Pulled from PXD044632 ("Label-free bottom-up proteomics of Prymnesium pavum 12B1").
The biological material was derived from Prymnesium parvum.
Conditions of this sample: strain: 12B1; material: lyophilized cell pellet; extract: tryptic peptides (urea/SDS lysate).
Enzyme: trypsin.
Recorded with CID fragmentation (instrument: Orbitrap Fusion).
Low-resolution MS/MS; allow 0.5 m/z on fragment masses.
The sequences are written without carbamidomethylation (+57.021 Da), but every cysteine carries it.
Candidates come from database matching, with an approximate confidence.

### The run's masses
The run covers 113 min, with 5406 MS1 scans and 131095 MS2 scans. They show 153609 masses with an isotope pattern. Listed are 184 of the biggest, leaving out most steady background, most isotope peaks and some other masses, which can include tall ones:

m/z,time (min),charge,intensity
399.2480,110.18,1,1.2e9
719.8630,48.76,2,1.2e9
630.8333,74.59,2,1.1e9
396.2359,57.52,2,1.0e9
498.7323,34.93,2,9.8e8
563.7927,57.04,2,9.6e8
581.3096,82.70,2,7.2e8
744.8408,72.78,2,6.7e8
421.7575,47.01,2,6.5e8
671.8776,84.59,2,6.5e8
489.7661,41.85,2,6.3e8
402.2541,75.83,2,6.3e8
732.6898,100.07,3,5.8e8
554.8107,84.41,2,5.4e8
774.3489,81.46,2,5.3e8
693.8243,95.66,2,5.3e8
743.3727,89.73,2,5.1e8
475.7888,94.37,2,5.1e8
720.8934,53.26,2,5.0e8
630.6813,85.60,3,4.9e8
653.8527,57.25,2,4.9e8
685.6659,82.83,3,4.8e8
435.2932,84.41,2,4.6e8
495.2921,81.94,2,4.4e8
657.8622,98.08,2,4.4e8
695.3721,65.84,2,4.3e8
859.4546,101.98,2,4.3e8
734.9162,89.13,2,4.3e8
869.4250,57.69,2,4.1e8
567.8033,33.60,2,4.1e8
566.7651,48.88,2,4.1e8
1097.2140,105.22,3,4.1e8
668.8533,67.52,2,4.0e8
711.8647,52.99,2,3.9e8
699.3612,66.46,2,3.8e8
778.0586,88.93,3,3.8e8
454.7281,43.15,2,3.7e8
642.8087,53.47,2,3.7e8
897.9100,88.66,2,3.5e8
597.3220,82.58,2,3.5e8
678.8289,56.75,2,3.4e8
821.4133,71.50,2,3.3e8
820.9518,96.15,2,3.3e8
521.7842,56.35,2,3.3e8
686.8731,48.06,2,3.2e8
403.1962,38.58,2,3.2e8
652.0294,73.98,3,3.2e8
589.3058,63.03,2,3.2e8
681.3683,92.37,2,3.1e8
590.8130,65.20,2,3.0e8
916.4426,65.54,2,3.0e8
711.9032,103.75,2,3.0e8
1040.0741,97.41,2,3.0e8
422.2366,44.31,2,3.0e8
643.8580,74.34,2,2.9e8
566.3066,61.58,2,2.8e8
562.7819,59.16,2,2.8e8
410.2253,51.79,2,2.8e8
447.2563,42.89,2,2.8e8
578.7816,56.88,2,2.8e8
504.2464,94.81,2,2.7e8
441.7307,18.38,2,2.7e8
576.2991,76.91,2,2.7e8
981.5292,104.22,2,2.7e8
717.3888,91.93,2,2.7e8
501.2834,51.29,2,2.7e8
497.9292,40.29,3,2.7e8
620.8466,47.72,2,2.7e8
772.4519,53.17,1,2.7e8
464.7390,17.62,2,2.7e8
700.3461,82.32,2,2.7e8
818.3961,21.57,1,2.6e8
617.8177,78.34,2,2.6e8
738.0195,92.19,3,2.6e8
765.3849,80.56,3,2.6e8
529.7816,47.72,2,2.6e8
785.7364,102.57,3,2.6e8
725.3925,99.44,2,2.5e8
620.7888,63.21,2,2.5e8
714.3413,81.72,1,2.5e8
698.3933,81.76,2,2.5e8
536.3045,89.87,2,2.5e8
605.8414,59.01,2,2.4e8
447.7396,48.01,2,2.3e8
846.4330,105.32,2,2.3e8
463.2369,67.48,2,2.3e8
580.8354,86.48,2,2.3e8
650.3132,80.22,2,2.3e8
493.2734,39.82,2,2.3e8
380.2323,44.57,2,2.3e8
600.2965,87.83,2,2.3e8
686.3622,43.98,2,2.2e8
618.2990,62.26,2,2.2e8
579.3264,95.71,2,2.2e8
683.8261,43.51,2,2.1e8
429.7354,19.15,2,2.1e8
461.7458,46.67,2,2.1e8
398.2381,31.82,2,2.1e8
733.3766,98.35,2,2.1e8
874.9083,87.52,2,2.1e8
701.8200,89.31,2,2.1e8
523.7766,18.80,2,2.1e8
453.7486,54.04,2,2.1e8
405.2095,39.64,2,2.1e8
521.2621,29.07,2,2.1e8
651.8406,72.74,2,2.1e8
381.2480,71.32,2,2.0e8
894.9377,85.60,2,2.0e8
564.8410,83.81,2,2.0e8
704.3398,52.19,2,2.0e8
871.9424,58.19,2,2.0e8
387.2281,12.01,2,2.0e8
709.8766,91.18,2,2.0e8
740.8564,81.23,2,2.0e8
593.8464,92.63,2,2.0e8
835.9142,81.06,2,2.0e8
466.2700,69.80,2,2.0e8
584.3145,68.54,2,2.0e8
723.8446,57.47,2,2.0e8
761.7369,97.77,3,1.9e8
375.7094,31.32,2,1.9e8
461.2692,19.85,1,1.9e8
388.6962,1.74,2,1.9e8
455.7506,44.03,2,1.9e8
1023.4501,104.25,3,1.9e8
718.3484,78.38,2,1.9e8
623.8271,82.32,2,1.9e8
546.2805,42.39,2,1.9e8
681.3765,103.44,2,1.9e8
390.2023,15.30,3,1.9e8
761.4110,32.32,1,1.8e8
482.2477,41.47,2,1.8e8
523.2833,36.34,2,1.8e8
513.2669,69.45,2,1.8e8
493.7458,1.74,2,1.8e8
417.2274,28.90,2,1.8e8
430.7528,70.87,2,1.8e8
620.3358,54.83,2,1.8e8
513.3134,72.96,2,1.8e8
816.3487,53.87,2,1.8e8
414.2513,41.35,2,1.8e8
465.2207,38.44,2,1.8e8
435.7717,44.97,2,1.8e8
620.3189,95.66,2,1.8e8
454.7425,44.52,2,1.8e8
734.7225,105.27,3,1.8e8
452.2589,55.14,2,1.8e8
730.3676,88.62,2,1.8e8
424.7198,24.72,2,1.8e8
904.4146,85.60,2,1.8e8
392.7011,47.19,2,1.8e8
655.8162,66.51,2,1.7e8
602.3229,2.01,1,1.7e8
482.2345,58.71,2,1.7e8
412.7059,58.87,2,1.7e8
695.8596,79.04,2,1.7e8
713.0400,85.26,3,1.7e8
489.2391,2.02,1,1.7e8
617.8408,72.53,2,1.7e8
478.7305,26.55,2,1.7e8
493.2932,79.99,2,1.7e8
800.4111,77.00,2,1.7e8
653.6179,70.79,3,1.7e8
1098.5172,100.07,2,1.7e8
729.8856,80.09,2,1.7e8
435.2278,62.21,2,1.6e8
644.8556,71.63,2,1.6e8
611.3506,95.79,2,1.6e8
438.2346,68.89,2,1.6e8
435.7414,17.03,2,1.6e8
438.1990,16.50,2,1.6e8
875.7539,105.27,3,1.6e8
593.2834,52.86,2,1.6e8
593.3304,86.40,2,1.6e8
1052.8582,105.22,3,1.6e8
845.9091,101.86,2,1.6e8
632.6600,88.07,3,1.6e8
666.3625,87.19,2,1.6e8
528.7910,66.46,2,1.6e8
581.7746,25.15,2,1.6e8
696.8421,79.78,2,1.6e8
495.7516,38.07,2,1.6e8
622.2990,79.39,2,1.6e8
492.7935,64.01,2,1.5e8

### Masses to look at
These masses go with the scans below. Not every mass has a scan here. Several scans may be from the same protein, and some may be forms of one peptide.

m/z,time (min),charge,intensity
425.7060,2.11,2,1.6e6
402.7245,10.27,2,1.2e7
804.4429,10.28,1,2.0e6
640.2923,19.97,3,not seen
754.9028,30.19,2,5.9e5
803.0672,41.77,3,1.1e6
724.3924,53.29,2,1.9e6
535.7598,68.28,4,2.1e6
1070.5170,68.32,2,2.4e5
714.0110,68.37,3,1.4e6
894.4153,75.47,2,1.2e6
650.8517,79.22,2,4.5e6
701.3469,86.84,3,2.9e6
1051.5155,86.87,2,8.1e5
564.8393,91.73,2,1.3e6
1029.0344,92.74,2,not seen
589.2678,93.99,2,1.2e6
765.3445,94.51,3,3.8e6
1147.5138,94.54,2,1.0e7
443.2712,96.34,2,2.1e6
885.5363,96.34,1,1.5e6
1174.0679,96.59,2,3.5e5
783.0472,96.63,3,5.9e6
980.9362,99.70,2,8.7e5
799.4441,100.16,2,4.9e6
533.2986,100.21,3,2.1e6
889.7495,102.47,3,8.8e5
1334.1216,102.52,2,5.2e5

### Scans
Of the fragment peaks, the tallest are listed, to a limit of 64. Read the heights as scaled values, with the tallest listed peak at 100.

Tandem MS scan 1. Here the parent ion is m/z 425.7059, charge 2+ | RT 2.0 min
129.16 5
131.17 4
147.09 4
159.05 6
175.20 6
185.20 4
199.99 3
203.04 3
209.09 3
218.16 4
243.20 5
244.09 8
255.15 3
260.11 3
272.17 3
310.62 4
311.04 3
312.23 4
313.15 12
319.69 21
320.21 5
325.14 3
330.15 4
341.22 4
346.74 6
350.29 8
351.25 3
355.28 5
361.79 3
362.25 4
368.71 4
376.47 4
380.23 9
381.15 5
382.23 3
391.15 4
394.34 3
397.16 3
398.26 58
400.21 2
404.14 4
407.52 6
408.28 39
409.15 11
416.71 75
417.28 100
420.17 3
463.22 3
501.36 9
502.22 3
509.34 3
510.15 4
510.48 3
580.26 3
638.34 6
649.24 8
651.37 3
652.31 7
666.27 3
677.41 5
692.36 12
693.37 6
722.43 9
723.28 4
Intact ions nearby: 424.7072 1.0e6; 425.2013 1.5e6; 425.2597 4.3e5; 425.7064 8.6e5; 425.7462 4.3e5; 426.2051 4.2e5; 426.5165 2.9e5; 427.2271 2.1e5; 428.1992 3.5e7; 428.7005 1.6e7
Fragment matches: 131.17 (a(2)), 147.09 (y(1)), 159.05 (b(2)), 218.16 (y(2)), 260.11 (b(3)), 416.71 (precursor-H2O(2+)), 463.22 (y(4)), 692.36 (y(6)), 693.37 (y(6)+i)
Assignment: SATQNMAK 75%; else none of these 25%

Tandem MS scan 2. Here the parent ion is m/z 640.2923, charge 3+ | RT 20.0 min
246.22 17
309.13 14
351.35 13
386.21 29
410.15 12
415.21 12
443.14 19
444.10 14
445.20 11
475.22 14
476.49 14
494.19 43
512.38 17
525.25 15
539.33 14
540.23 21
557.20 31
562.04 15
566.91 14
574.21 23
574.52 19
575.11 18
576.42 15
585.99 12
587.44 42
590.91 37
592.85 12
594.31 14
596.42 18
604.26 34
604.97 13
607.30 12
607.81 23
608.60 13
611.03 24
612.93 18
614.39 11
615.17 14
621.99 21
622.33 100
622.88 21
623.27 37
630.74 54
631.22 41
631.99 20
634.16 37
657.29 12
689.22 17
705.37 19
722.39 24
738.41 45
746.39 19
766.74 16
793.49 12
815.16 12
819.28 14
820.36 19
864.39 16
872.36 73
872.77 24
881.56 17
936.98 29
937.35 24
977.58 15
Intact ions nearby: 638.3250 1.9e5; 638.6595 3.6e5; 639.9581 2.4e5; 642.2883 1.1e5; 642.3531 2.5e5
Fragment matches: no ion series assigned
Assignment: none found

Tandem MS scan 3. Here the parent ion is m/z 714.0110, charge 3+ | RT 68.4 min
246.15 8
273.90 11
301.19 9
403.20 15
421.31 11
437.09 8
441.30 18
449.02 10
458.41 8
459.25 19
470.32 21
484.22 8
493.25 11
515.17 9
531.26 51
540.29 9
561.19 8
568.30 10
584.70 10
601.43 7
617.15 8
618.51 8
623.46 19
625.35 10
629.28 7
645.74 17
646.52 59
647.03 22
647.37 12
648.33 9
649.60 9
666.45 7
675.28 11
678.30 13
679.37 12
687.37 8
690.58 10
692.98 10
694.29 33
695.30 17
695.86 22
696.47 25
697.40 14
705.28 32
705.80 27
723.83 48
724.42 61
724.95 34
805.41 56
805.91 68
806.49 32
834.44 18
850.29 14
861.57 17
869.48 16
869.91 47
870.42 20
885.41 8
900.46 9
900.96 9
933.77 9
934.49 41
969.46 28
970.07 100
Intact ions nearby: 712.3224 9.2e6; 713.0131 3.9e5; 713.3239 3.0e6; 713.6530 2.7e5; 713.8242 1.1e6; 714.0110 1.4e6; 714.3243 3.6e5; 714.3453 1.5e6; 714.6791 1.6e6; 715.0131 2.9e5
Fragment matches: 246.15 (a(3)), 403.20 (b(4)), 515.17 (y(4)), 531.26 (b(5)), 645.74 (y(11)(2+)), 690.58 (y(18)(3+)), 694.29 (b(6)), 696.47 (b(13)-H2O(2+)), 705.28 (b(13)(2+)), 723.83 (y(13)(2+)), 805.91 (y(14)(2+)), 850.29 (b(8)), 869.91 (y(15)(2+)), 969.46 (y(17)(2+))
Assignment: AMAEQYGVPVILHTDHCAK 99%

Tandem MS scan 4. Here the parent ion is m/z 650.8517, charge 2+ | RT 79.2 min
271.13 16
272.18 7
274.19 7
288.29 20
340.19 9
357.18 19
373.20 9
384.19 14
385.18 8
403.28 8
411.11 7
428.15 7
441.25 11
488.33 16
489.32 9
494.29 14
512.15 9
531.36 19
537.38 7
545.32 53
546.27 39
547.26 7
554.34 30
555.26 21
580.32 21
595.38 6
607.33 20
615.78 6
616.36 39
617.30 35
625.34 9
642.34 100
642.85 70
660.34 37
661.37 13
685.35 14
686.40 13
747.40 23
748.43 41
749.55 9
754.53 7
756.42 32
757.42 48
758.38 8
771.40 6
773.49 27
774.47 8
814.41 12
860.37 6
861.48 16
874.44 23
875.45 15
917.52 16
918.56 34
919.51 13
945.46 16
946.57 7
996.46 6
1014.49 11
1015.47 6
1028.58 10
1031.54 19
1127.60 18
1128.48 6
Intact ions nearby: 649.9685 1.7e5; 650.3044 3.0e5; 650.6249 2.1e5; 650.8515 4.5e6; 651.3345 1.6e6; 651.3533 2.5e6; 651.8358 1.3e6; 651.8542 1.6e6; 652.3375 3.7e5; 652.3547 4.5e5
Fragment matches: 271.13 (b(3)), 274.19 (y(2)), 373.20 (y(3)), 384.19 (b(4)), 441.25 (b(5)), 488.33 (y(4)), 537.38 (b(6)-NH3), 545.32 (y(5)), 554.34 (b(6)), 616.36 (y(6)), 642.34 (precursor-H2O(2+)), 685.35 (b(7)), 747.40 (y(7)), 756.42 (b(8)), 860.37 (y(8)), 917.52 (y(9))
Assignment: AAQLGLMAGDVVR 99%

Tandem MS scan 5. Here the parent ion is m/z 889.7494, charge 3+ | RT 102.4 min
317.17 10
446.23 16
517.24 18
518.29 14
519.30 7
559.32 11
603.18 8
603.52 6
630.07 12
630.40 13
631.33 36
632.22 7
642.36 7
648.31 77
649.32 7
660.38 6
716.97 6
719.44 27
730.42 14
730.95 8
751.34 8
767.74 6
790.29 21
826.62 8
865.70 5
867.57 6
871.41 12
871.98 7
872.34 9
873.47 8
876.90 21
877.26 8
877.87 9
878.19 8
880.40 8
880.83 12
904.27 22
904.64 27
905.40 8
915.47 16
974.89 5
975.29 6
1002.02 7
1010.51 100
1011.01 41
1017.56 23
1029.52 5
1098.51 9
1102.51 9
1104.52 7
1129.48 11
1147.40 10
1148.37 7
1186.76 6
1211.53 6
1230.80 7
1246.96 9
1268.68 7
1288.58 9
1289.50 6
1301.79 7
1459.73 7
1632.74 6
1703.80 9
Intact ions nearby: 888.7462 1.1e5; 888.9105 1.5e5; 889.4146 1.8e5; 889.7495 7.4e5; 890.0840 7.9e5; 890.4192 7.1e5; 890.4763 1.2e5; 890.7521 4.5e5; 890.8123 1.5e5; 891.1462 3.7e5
Fragment matches: 317.17 (y(3)), 446.23 (y(4)), 517.24 (b(5)-H2O), 559.32 (y(5)), 648.31 (b(6)), 649.32 (b(6)+i), 719.44 (y(6)), 730.95 (y(14)-H2O(2+)), 790.29 (y(7)), 876.90 (y(16)(2+)), 915.47 (b(9)), 974.89 (b(19)(2+)), 1010.51 (y(19)(2+)), 1017.56 (y(9)), 1029.52 (b(10)), 1102.51 (y(21)(2+) or b(21)-H2O(2+)), 1104.52 (y(10)), 1211.53 (b(23)(2+)), 1246.96 (b(24)(2+)), 1288.58 (b(12)), 1289.50 (b(12)+i), 1459.73 (b(14)-NH3), 1632.74 (b(16)-H2O)
Assignment: ENGYAIPAVNCVTSSSINACLEAAR 99%

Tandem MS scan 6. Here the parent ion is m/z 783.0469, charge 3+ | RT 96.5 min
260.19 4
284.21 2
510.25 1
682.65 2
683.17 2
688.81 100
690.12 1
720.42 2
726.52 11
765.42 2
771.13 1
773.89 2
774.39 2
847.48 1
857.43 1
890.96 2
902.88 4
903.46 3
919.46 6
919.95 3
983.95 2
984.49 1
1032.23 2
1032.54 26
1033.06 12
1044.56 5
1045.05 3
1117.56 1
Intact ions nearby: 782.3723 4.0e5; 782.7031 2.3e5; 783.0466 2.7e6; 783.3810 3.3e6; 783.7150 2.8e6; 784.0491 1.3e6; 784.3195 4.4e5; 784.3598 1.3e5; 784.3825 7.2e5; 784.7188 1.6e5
Fragment matches: 260.19 (y(2)), 284.21 (b(3)), 510.25 (b(5)), 688.81 (y(20)(3+)), 720.42 (y(8)), 726.52 (y(21)(3+) or y(14)-NH3(2+)), 765.42 (b(8)-NH3), 857.43 (y(9)), 890.96 (y(17)(2+)), 919.46 (y(18)(2+)), 983.95 (y(19)(2+)), 1032.54 (y(20)(2+)), 1044.56 (b(21)(2+))
Assignment: LGLPEGSQPMSFVFHGGSGSDIK 90%

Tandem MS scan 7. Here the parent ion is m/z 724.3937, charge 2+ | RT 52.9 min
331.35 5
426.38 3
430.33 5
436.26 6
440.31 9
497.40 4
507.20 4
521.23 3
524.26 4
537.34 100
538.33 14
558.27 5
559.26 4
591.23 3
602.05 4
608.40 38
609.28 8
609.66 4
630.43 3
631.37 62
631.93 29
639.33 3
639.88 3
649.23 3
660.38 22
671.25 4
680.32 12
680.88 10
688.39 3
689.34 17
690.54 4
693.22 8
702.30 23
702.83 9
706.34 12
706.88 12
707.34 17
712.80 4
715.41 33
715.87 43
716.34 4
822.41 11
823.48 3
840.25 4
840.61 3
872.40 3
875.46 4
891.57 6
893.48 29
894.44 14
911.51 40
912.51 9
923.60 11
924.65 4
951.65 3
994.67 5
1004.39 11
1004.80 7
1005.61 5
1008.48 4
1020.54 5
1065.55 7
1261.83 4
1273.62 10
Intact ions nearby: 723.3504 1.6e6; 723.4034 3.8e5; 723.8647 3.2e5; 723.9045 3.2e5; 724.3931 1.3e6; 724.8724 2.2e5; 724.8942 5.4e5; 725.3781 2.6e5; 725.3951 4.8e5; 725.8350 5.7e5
Fragment matches: 426.38 (a(5)), 436.26 (b(5)-H2O), 440.31 (y(4)), 497.40 (a(6)), 537.34 (y(5)), 538.33 (y(5)+i), 608.40 (y(6)), 609.28 (y(6)+i), 631.37 (y(13)(2+)), 680.88 (y(14)(2+)), 706.34 (y(7)-NH3), 707.34 (b(8)-H2O), 715.87 (precursor-H2O(2+)), 822.41 (y(8)), 823.48 (y(8)+i), 840.61 (b(9)), 893.48 (b(10)-H2O), 894.44 (b(10)-H2O+i), 911.51 (b(10)), 912.51 (b(10)+i), 923.60 (y(9)), 924.65 (y(9)+i), 994.67 (y(10)), 1008.48 (b(11)), 1065.55 (y(11)), 1261.83 (y(13)), 1273.62 (b(14))
Assignment: SVPVAATVDAPPPAR 99%

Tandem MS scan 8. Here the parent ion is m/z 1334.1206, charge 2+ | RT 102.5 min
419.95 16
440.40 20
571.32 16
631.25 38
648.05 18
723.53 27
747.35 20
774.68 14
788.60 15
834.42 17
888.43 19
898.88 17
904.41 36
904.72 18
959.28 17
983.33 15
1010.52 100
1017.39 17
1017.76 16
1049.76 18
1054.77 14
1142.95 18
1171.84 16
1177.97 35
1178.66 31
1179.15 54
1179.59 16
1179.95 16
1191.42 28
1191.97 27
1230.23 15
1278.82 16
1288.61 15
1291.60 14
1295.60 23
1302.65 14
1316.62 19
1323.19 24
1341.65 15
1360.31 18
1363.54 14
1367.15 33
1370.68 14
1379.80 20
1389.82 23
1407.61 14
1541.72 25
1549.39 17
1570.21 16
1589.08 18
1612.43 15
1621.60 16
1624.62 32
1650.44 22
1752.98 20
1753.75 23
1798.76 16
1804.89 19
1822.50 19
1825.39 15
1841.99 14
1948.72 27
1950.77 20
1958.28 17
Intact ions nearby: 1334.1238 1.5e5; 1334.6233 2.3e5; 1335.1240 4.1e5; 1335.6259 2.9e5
Same neutral mass as scan 5, at another charge and at about the same time. Recurring here: scan 5's b(12), y(9) and y(19)(2+).
Fragment matches: 631.25 (b(6)-NH3), 904.41 (y(8)), 1010.52 (y(19)(2+)), 1017.39 (y(9)), 1191.42 (y(11)), 1278.82 (y(12)), 1288.61 (b(12)), 1379.80 (y(13)), 1389.82 (b(13)), 1752.98 (y(16))
Assignment: ENGYAIPAVNCVTSSSINACLEAAR 90%

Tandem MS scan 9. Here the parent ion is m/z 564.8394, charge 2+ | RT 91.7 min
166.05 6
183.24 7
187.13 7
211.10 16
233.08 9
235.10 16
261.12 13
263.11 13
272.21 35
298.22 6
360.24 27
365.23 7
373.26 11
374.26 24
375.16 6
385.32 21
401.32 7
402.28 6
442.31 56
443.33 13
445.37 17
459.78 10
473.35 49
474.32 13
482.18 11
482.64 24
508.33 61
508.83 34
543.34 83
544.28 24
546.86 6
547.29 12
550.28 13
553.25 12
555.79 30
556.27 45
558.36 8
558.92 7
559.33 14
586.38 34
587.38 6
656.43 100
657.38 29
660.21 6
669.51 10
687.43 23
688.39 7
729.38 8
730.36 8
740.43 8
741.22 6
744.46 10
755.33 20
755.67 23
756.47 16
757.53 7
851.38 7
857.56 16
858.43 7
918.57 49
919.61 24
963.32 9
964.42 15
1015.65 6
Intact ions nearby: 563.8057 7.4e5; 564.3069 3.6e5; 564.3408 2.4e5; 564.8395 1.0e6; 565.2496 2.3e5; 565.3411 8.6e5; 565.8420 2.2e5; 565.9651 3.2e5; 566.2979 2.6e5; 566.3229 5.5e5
Fragment matches: 183.24 (a(2)), 211.10 (b(2)), 272.21 (y(2)), 374.26 (b(3)), 375.16 (b(3)+i), 385.32 (y(3)), 442.31 (y(4)), 443.33 (y(4)+i), 445.37 (a(4)), 459.78 (y(8)(2+)), 473.35 (b(4)), 474.32 (b(4)+i), 508.33 (y(9)(2+)), 543.34 (y(5)), 544.28 (y(5)+i), 556.27 (precursor-H2O(2+)), 558.36 (a(5)), 586.38 (b(5)), 587.38 (b(5)+i), 656.43 (y(6)), 657.38 (y(6)+i), 669.51 (b(6)-H2O), 687.43 (b(6)), 688.39 (b(6)+i), 744.46 (b(7)), 857.56 (b(8)), 858.43 (b(8)+i), 918.57 (y(8)), 919.61 (y(8)+i), 1015.65 (y(9))
Assignment: LPYVLTGLPR 99%

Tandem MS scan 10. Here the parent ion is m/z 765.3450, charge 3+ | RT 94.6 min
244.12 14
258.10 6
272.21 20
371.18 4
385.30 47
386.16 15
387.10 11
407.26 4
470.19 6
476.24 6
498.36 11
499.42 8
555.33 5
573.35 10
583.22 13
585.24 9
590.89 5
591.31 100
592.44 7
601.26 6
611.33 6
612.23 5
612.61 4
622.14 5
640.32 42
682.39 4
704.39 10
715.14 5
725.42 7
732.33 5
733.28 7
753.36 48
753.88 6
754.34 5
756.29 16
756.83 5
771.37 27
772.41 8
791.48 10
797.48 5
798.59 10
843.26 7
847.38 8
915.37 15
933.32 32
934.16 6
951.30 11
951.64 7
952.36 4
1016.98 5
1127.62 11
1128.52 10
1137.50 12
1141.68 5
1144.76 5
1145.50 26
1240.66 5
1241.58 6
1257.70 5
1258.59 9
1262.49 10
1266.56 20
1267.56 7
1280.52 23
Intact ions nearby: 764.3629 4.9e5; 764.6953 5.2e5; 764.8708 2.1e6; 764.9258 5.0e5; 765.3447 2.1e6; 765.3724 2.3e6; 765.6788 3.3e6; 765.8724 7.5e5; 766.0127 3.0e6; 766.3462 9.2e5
Fragment matches: 244.12 (y(2)), 258.10 (b(3)), 407.26 (y(3)), 470.19 (b(5)-H2O), 573.35 (y(5)-H2O or a(6)), 583.22 (b(6)-H2O), 591.31 (y(5)), 592.44 (y(5)+i), 601.26 (b(6)), 640.32 (b(7)-H2O), 704.39 (y(6)), 753.36 (b(8)-H2O or y(13)-H2O(2+)), 771.37 (b(8)), 772.41 (b(8)+i), 791.48 (y(7)), 847.38 (y(15)(2+)), 951.30 (y(8)), 1016.98 (b(19)-H2O(2+)), 1137.50 (y(10)), 1266.56 (y(11)), 1267.56 (y(11)+i)
Assignment: SVADDLGIPCEGECSLPSYPK 99%

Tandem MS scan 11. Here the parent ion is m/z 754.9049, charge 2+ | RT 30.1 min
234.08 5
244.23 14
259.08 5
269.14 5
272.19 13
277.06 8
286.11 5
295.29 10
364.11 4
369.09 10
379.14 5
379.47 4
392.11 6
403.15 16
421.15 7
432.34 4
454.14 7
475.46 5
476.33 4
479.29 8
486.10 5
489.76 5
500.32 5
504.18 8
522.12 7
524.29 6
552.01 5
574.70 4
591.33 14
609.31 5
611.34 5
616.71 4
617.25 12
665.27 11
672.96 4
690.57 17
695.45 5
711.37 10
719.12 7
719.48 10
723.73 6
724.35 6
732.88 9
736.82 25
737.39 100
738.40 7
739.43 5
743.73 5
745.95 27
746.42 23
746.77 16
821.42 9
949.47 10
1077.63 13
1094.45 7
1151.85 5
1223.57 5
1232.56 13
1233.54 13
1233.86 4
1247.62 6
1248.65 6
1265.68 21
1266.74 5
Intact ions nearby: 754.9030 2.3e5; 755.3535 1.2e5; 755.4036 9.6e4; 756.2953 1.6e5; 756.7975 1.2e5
Fragment matches: 244.23 (y(2)), 269.14 (b(2)-NH3), 286.11 (b(2)), 432.34 (y(4)), 611.34 (b(5)), 690.57 (y(13)(2+)), 711.37 (a(6)), 745.95 (precursor-H2O(2+)), 1077.63 (b(10)), 1223.57 (y(12)), 1247.62 (b(12)-H2O), 1248.65 (b(12)-NH3), 1265.68 (b(12)), 1266.74 (b(12)+i)
Assignment: ERPVEQPAAVSTPK 99%

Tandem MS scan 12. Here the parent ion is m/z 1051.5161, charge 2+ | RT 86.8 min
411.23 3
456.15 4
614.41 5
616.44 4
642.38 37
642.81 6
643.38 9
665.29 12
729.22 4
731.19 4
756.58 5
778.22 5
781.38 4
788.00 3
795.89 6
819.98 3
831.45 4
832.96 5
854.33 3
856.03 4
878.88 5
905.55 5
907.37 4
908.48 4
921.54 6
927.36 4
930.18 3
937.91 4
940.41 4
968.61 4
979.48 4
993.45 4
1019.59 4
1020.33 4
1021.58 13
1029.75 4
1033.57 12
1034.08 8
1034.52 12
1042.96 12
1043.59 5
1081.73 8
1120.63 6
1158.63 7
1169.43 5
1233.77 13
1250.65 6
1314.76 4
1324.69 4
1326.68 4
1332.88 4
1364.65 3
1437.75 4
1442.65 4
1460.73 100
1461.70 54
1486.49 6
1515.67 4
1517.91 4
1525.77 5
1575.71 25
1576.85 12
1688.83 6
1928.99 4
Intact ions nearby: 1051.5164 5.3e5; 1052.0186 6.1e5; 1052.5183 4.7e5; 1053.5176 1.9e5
Fragment matches: 614.41 (a(5)), 642.38 (b(5)), 665.29 (y(6)), 907.37 (y(8)), 937.91 (y(16)(2+)), 1021.58 (y(9)), 1081.73 (b(9)), 1120.63 (y(10)), 1324.69 (b(11)), 1437.75 (b(12)), 1442.65 (y(13)-H2O), 1460.73 (y(13)), 1461.70 (y(13)+i), 1575.71 (y(14)), 1576.85 (y(14)+i), 1688.83 (y(15))
Assignment: KVWLDPNEVNEISMANSR 99%

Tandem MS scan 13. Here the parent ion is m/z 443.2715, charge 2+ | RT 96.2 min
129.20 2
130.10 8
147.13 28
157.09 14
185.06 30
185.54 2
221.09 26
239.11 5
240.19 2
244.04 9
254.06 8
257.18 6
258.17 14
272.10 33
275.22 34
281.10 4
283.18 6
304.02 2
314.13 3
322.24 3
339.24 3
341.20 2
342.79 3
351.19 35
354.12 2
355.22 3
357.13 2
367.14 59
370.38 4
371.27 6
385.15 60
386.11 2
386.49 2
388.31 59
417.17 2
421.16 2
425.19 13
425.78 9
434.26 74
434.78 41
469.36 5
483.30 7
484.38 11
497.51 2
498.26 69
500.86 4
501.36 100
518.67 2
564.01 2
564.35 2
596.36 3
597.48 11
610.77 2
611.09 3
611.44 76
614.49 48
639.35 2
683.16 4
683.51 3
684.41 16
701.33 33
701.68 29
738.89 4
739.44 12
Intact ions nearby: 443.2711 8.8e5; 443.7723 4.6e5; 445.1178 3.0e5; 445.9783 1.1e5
Fragment matches: 129.20 (y(1)-H2O), 130.10 (y(1)-NH3), 147.13 (y(1)), 157.09 (a(2)), 185.06 (b(2)), 244.04 (a(3)), 254.06 (b(3)-H2O), 257.18 (y(2)-H2O), 258.17 (y(2)-NH3), 272.10 (b(3)), 275.22 (y(2)), 351.19 (y(6)(2+)), 371.27 (y(3)-NH3), 385.15 (b(4)), 386.11 (b(4)+i), 388.31 (y(3)), 434.26 (precursor-H2O(2+)), 483.30 (y(4)-H2O), 484.38 (y(4)-NH3), 498.26 (b(5)), 501.36 (y(4)), 597.48 (y(5)-NH3), 611.44 (b(6)), 614.49 (y(5)), 683.51 (y(6)-H2O), 684.41 (y(6)-NH3), 701.33 (y(6)), 739.44 (b(7))
Assignment: (+27.99)-GVSLLLQK 90%

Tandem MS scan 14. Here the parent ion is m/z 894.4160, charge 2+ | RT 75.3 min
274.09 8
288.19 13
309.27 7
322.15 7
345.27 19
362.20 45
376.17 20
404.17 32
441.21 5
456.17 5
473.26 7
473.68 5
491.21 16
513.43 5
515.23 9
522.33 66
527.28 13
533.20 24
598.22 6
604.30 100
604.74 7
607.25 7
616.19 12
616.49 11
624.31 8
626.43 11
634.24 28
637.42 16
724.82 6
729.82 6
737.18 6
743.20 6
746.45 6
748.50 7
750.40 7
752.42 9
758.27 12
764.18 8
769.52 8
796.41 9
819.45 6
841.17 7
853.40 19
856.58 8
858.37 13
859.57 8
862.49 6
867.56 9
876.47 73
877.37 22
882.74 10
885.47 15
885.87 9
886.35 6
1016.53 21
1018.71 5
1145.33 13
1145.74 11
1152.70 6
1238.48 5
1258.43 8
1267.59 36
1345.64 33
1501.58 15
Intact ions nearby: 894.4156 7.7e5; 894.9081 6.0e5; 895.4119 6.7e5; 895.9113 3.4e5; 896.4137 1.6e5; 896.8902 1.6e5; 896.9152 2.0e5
Fragment matches: no ion series assigned
Assignment: unidentified

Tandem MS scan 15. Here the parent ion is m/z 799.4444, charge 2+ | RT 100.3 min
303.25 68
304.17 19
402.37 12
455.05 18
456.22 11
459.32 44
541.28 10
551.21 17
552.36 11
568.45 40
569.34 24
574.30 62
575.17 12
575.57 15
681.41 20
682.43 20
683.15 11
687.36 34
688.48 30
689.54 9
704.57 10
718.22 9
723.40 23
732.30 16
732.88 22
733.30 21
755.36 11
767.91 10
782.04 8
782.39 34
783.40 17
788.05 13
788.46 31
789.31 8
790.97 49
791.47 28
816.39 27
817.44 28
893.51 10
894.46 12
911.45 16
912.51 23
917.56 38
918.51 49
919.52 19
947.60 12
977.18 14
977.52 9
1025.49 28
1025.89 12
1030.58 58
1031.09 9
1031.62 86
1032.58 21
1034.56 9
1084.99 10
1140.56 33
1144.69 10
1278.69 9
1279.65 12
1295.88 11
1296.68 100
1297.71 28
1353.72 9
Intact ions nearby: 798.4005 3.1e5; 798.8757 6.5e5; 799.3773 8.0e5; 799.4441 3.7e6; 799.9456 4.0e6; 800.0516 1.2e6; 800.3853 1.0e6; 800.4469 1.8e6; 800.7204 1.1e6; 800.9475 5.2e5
Fragment matches: 303.25 (y(3)), 402.37 (y(4)), 459.32 (y(5)), 568.45 (b(5)), 574.30 (y(6)), 575.17 (y(6)+i), 681.41 (b(6)), 687.36 (y(7)), 782.39 (b(7)), 783.40 (b(7)+i), 816.39 (y(8)), 893.51 (b(8)-H2O), 894.46 (b(8)-NH3), 911.45 (b(8)), 917.56 (y(9)), 1030.58 (y(10)), 1278.69 (b(12)-NH3), 1295.88 (b(12))
Assignment: VINQILTEIDGVGAR 99%

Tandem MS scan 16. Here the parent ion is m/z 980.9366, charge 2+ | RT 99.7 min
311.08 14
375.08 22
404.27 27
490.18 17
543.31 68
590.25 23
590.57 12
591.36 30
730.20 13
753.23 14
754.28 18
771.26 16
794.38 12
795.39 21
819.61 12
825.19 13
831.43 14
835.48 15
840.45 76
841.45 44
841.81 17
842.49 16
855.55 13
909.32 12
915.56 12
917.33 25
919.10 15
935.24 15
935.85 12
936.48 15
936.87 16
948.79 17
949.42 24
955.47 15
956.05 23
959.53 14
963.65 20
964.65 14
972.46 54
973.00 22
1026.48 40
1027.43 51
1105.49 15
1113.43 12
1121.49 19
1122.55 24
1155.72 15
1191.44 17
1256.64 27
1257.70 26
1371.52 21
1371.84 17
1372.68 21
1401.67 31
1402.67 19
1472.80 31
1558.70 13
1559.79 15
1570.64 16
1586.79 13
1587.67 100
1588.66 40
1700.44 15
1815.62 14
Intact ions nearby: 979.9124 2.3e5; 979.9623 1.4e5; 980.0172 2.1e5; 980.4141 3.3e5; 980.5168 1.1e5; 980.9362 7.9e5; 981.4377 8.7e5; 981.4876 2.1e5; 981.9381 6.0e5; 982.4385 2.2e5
Fragment matches: 375.08 (b(3)), 404.27 (y(4)), 490.18 (b(4)), 590.25 (y(5)), 591.36 (b(5)), 753.23 (y(6)), 840.45 (y(7)), 841.45 (y(7)+i), 917.33 (b(8)-H2O), 935.24 (b(8)), 1026.48 (y(8)), 1121.49 (b(9)), 1191.44 (b(10)-NH3), 1371.52 (b(11)), 1586.79 (y(13))
Assignment: M(+15.99)NIDTDTQWSYWSGIK 99%

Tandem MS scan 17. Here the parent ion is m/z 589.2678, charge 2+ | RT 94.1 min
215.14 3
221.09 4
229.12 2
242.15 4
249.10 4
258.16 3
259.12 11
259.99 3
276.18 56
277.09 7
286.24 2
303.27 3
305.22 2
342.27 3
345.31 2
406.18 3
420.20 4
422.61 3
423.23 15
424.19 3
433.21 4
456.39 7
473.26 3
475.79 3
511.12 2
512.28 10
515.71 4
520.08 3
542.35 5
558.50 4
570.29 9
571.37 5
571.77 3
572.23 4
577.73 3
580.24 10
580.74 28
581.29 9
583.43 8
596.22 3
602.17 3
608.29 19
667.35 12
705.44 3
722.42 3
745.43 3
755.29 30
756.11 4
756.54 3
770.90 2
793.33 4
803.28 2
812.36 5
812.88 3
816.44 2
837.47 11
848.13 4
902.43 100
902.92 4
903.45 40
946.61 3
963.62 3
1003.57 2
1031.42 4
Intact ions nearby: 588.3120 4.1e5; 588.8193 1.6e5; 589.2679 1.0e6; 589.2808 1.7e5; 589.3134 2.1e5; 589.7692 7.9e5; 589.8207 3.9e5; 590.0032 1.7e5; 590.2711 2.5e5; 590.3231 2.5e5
Fragment matches: 258.16 (b(2)-H2O), 259.12 (b(2)-NH3), 276.18 (b(2)), 305.22 (y(3)), 406.18 (b(3)-NH3), 420.20 (y(4)), 423.23 (b(3)), 424.19 (b(3)+i), 542.35 (a(4)), 570.29 (b(4)), 580.24 (precursor-H2O(2+)), 608.29 (y(6)), 755.29 (y(7)), 756.11 (y(7)+i), 902.43 (y(8)), 1031.42 (b(9))
Assignment: FQFFGMDASK 99%

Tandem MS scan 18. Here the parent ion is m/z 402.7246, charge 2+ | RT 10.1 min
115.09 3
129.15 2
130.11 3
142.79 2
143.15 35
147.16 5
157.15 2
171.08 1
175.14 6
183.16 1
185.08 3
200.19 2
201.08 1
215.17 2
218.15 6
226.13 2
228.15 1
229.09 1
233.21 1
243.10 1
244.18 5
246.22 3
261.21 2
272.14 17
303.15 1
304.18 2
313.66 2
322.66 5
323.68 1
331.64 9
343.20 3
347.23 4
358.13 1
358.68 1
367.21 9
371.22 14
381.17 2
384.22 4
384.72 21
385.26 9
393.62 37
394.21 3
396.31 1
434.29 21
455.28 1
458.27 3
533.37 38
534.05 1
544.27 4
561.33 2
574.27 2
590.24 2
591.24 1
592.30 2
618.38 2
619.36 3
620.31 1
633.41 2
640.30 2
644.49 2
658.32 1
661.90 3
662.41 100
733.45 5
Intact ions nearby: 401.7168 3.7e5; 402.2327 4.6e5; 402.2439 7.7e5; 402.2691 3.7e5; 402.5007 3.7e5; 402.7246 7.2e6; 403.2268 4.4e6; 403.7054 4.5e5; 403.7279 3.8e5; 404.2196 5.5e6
Fragment matches: 115.09 (a(2)), 129.15 (y(1)-H2O), 130.11 (y(1)-NH3), 143.15 (b(2)), 147.16 (y(1)), 244.18 (a(3)), 246.22 (y(2)), 272.14 (b(3)), 331.64 (y(6)(2+)), 343.20 (a(4)), 347.23 (y(3)), 367.21 (y(7)(2+)), 371.22 (b(4)), 393.62 (precursor-H2O(2+)), 434.29 (y(4)), 458.27 (b(5)), 533.37 (y(5)), 640.30 (b(7)-H2O), 662.41 (y(6)), 733.45 (y(7))
Assignment: AAEVSTVK 99%

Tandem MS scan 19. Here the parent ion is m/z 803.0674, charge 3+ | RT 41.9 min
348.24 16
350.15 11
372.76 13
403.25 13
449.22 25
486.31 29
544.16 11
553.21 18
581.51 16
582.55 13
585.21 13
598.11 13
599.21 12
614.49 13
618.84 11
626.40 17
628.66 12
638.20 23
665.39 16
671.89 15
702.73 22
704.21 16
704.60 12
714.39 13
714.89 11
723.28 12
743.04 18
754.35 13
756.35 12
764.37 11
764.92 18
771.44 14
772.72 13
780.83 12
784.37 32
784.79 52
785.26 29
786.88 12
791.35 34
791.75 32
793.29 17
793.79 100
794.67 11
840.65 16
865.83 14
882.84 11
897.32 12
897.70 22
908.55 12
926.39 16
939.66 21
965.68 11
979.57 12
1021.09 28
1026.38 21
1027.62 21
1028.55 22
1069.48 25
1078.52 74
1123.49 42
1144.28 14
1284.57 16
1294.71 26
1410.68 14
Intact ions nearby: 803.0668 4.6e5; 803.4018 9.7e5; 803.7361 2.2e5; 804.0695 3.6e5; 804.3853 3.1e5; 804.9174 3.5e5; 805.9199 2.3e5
Fragment matches: 350.15 (b(3)-NH3), 449.22 (y(8)(2+)), 486.31 (y(4)), 614.49 (y(5)), 704.21 (y(13)(2+)), 754.35 (b(6)-NH3 or b(20)(3+)), 771.44 (b(6)), 784.79 (b(14)(2+)), 882.84 (y(16)(2+)), 897.32 (y(8) or b(16)(2+)), 939.66 (y(17)(2+)), 1021.09 (y(18)(2+)), 1026.38 (y(9)), 1078.52 (y(19)(2+)), 1123.49 (y(10)), 1284.57 (b(11)), 1294.71 (y(12))
Assignment: NHDYLQTQIGNPEGPEKPNKK 99%

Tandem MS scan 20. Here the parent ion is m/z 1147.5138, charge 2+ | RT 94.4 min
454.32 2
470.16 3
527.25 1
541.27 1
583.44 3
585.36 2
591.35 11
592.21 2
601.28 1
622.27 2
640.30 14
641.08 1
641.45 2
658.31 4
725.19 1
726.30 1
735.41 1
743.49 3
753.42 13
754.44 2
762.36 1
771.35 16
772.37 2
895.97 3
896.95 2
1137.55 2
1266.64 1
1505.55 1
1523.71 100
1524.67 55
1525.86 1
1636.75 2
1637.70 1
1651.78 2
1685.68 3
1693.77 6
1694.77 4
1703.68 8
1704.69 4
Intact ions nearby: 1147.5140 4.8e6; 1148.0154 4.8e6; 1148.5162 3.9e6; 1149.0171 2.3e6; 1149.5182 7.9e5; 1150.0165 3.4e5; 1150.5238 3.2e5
The same neutral mass as scan 10, at another charge and at about the same time. Recurring here: scan 10's b(6), b(8), y(5) and y(10).
Fragment matches: 470.16 (b(5)-H2O), 583.44 (b(6)-H2O), 591.35 (y(5)), 592.21 (y(5)+i), 601.28 (b(6)), 640.30 (b(7)-H2O), 658.31 (b(7)), 743.49 (a(8)), 753.42 (b(8)-H2O), 754.44 (b(8)-H2O+i), 771.35 (b(8)), 772.37 (b(8)+i), 1137.55 (y(10)), 1523.71 (y(13)), 1524.67 (y(13)+i), 1636.75 (y(14)), 1637.70 (y(14)+i), 1685.68 (b(16)-H2O), 1693.77 (y(15)), 1694.77 (y(15)+i), 1703.68 (b(16)), 1704.69 (b(16)+i)
Assignment: SVADDLGIPCEGECSLPSYPK 90%

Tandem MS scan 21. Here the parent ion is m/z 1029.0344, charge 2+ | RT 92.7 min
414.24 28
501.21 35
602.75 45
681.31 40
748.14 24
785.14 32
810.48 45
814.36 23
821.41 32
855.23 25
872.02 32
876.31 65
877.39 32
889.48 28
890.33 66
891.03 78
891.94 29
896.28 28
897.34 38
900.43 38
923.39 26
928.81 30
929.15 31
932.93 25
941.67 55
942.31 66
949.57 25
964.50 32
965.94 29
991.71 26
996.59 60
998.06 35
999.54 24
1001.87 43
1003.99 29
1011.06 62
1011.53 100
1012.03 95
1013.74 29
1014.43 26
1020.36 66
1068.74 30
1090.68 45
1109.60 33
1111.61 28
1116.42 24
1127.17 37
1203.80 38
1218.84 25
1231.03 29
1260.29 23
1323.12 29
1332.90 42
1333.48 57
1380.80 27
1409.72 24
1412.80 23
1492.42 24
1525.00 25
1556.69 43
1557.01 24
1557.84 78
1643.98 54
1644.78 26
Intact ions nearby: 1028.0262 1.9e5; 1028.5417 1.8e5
Fragment matches: 414.24 (b(5)), 501.21 (b(6)), 748.14 (y(7)), 821.41 (b(9)-H2O), 872.02 (y(16)(2+)), 876.31 (y(8)), 877.39 (y(8)+i), 900.43 (y(17)(2+)), 929.15 (y(18)(2+)), 949.57 (b(10)-H2O), 1020.36 (precursor-H2O(2+)), 1068.74 (b(11)), 1090.68 (y(10)), 1218.84 (y(11)), 1380.80 (b(14)), 1556.69 (y(14)), 1643.98 (y(15))
Assignment: SIGGVSPQLQTIQAQAEAMK 99%

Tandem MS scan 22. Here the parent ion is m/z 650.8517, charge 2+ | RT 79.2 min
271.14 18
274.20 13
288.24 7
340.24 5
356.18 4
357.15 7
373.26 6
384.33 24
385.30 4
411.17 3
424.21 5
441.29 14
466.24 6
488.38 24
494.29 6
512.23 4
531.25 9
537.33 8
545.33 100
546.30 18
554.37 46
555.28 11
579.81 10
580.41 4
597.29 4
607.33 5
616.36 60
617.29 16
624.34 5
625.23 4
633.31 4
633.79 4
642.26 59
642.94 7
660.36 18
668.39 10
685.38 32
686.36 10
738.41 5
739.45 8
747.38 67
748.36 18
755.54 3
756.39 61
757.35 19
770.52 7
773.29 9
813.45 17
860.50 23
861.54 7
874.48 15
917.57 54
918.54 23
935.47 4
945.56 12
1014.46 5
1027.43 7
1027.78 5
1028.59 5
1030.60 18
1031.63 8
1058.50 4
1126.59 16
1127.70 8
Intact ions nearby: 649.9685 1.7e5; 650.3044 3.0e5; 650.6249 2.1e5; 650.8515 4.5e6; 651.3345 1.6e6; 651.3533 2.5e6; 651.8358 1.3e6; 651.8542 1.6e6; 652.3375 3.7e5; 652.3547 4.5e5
Same precursor as scan 4 and at about the same time. Shared peaks include that scan's y(2), y(3), y(4), y(5), y(6), y(7), y(8) and y(9).
Fragment matches: 271.14 (b(3)), 274.20 (y(2)), 373.26 (y(3)), 384.33 (b(4)), 385.30 (b(4)+i), 424.21 (b(5)-NH3), 441.29 (b(5)), 488.38 (y(4)), 537.33 (b(6)-NH3), 545.33 (y(5)), 546.30 (y(5)+i), 554.37 (b(6)), 555.28 (b(6)+i), 579.81 (y(11)(2+)), 616.36 (y(6)), 617.29 (y(6)+i), 642.26 (precursor-H2O(2+)), 668.39 (b(7)-NH3), 685.38 (b(7)), 686.36 (b(7)+i), 738.41 (b(8)-H2O), 739.45 (b(8)-NH3), 747.38 (y(7)), 748.36 (y(7)+i), 756.39 (b(8)), 757.35 (b(8)+i), 813.45 (b(9)), 860.50 (y(8)), 861.54 (y(8)+i), 917.57 (y(9)), 918.54 (y(9)+i), 1027.43 (b(11)), 1030.60 (y(10)), 1031.63 (y(10)+i), 1126.59 (b(12)), 1127.70 (b(12)+i)
Assignment: AAQLGLMAGDVVR 99%

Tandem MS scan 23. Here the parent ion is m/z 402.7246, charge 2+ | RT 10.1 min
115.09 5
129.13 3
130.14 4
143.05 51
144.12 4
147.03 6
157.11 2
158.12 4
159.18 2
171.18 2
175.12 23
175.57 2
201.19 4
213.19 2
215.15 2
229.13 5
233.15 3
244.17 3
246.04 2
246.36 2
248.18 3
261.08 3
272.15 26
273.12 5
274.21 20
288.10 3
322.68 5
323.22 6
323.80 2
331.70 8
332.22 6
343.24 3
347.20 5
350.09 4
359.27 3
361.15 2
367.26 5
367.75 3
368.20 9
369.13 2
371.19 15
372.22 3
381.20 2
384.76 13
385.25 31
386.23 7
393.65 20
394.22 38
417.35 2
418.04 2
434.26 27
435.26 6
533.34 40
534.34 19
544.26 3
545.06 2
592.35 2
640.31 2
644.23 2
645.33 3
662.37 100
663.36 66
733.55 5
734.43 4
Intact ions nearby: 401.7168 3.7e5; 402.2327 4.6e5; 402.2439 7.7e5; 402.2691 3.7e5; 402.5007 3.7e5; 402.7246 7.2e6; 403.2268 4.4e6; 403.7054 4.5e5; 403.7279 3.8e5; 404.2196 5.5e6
The same precursor as scan 18 and at about the same time. Shared peaks include that scan's b(4), y(1), y(3), y(4), y(5), y(6), y(6)(2+) and y(7)(2+).
Fragment matches: 115.09 (a(2)), 129.13 (y(1)-H2O), 130.14 (y(1)-NH3), 143.05 (b(2)), 147.03 (y(1)), 229.13 (y(2)-NH3), 244.17 (a(3)), 272.15 (b(3)), 331.70 (y(6)(2+)), 343.24 (a(4)), 347.20 (y(3)), 367.26 (y(7)(2+)), 371.19 (b(4)), 372.22 (b(4)+i), 393.65 (precursor-H2O(2+)), 434.26 (y(4)), 435.26 (y(4)+i), 533.34 (y(5)), 640.31 (b(7)-H2O), 645.33 (y(6)-NH3), 662.37 (y(6))
Assignment: AAEVSTVK 99%

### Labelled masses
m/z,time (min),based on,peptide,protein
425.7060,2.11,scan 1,SATQNMAK (uncertain),"Vesicle-fusing ATPase (A0AB34J5U5), if the peptide is right"
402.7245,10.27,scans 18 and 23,AAEVSTVK,fructose-bisphosphate aldolase (A0AB34K6M5)
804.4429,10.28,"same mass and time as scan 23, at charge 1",AAEVSTVK,fructose-bisphosphate aldolase (A0AB34K6M5)
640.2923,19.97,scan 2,no label,-
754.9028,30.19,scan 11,ERPVEQPAAVSTPK,Vesicle-fusing ATPase (A0AB34J5U5)
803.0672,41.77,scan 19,NHDYLQTQIGNPEGPEKPNKK,fructose-bisphosphate aldolase (A0AB34K6M5)
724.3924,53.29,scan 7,SVPVAATVDAPPPAR,Vesicle-fusing ATPase (A0AB34J5U5)
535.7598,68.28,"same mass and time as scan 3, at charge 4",AMAEQYGVPVILHTDHCAK,fructose-bisphosphate aldolase (A0AB34K6M5)
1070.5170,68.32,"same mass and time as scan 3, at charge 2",AMAEQYGVPVILHTDHCAK,fructose-bisphosphate aldolase (A0AB34K6M5)
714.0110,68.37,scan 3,AMAEQYGVPVILHTDHCAK,fructose-bisphosphate aldolase (A0AB34K6M5)
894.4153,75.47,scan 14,no label,-
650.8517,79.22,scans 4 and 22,AAQLGLMAGDVVR,Vesicle-fusing ATPase (A0AB34J5U5)
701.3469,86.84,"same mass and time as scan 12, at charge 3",KVWLDPNEVNEISMANSR,Ribosomal protein L19 (A0AB34J593)
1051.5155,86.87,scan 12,KVWLDPNEVNEISMANSR,Ribosomal protein L19 (A0AB34J593)
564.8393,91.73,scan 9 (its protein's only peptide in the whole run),LPYVLTGLPR,Uncharacterized protein (A0AB34K5Z8) (rests on one peptide)
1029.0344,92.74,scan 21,SIGGVSPQLQTIQAQAEAMK,Ferrochelatase (A0AB34K4Z1)
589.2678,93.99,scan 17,FQFFGMDASK,Vesicle-fusing ATPase (A0AB34J5U5)
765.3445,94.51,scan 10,SVADDLGIPCEGECSLPSYPK,fructose-bisphosphate aldolase (A0AB34K6M5)
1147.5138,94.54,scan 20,SVADDLGIPCEGECSLPSYPK,fructose-bisphosphate aldolase (A0AB34K6M5)
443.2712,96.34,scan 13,(+27.99)-GVSLLLQK,Ribosomal protein L19 (A0AB34J593)
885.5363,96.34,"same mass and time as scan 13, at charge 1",(+27.99)-GVSLLLQK,Ribosomal protein L19 (A0AB34J593)
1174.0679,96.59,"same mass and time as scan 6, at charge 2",LGLPEGSQPMSFVFHGGSGSDIK,fructose-bisphosphate aldolase (A0AB34K6M5)
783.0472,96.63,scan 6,LGLPEGSQPMSFVFHGGSGSDIK,fructose-bisphosphate aldolase (A0AB34K6M5)
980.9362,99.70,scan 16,M(+15.99)NIDTDTQWSYWSGIK,fructose-bisphosphate aldolase (A0AB34K6M5)
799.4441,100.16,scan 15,VINQILTEIDGVGAR,Vesicle-fusing ATPase (A0AB34J5U5)
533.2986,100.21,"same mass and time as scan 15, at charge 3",VINQILTEIDGVGAR,Vesicle-fusing ATPase (A0AB34J5U5)
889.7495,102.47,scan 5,ENGYAIPAVNCVTSSSINACLEAAR,fructose-bisphosphate aldolase (A0AB34K6M5)
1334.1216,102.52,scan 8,ENGYAIPAVNCVTSSSINACLEAAR,fructose-bisphosphate aldolase (A0AB34K6M5)

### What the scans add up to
- Scans 3, 5, 6, 8, 10, 16, 18, 19, 20 and 23: 7 peptides of fructose-bisphosphate aldolase (AB1Y20_009884, A0AB34K6M5). These scans cover residues 39-59, 83-107, 151-169, 308-330, 343-358, 364-384 and 394-401 of its 444 residues.
- Scans 4, 7, 11, 15, 17 and 22: 5 peptides of Vesicle-fusing ATPase (AB1Y20_005178, A0AB34J5U5). These scans cover residues 70-84, 89-102, 129-141, 592-601 and 690-704 of its 888 residues. Scan 1 may belong here too.
- Scans 12 and 13: 2 peptides of Ribosomal protein L19 (AB1Y20_005230, A0AB34J593). These scans cover residues 2-9 and 22-39 of its 220 residues.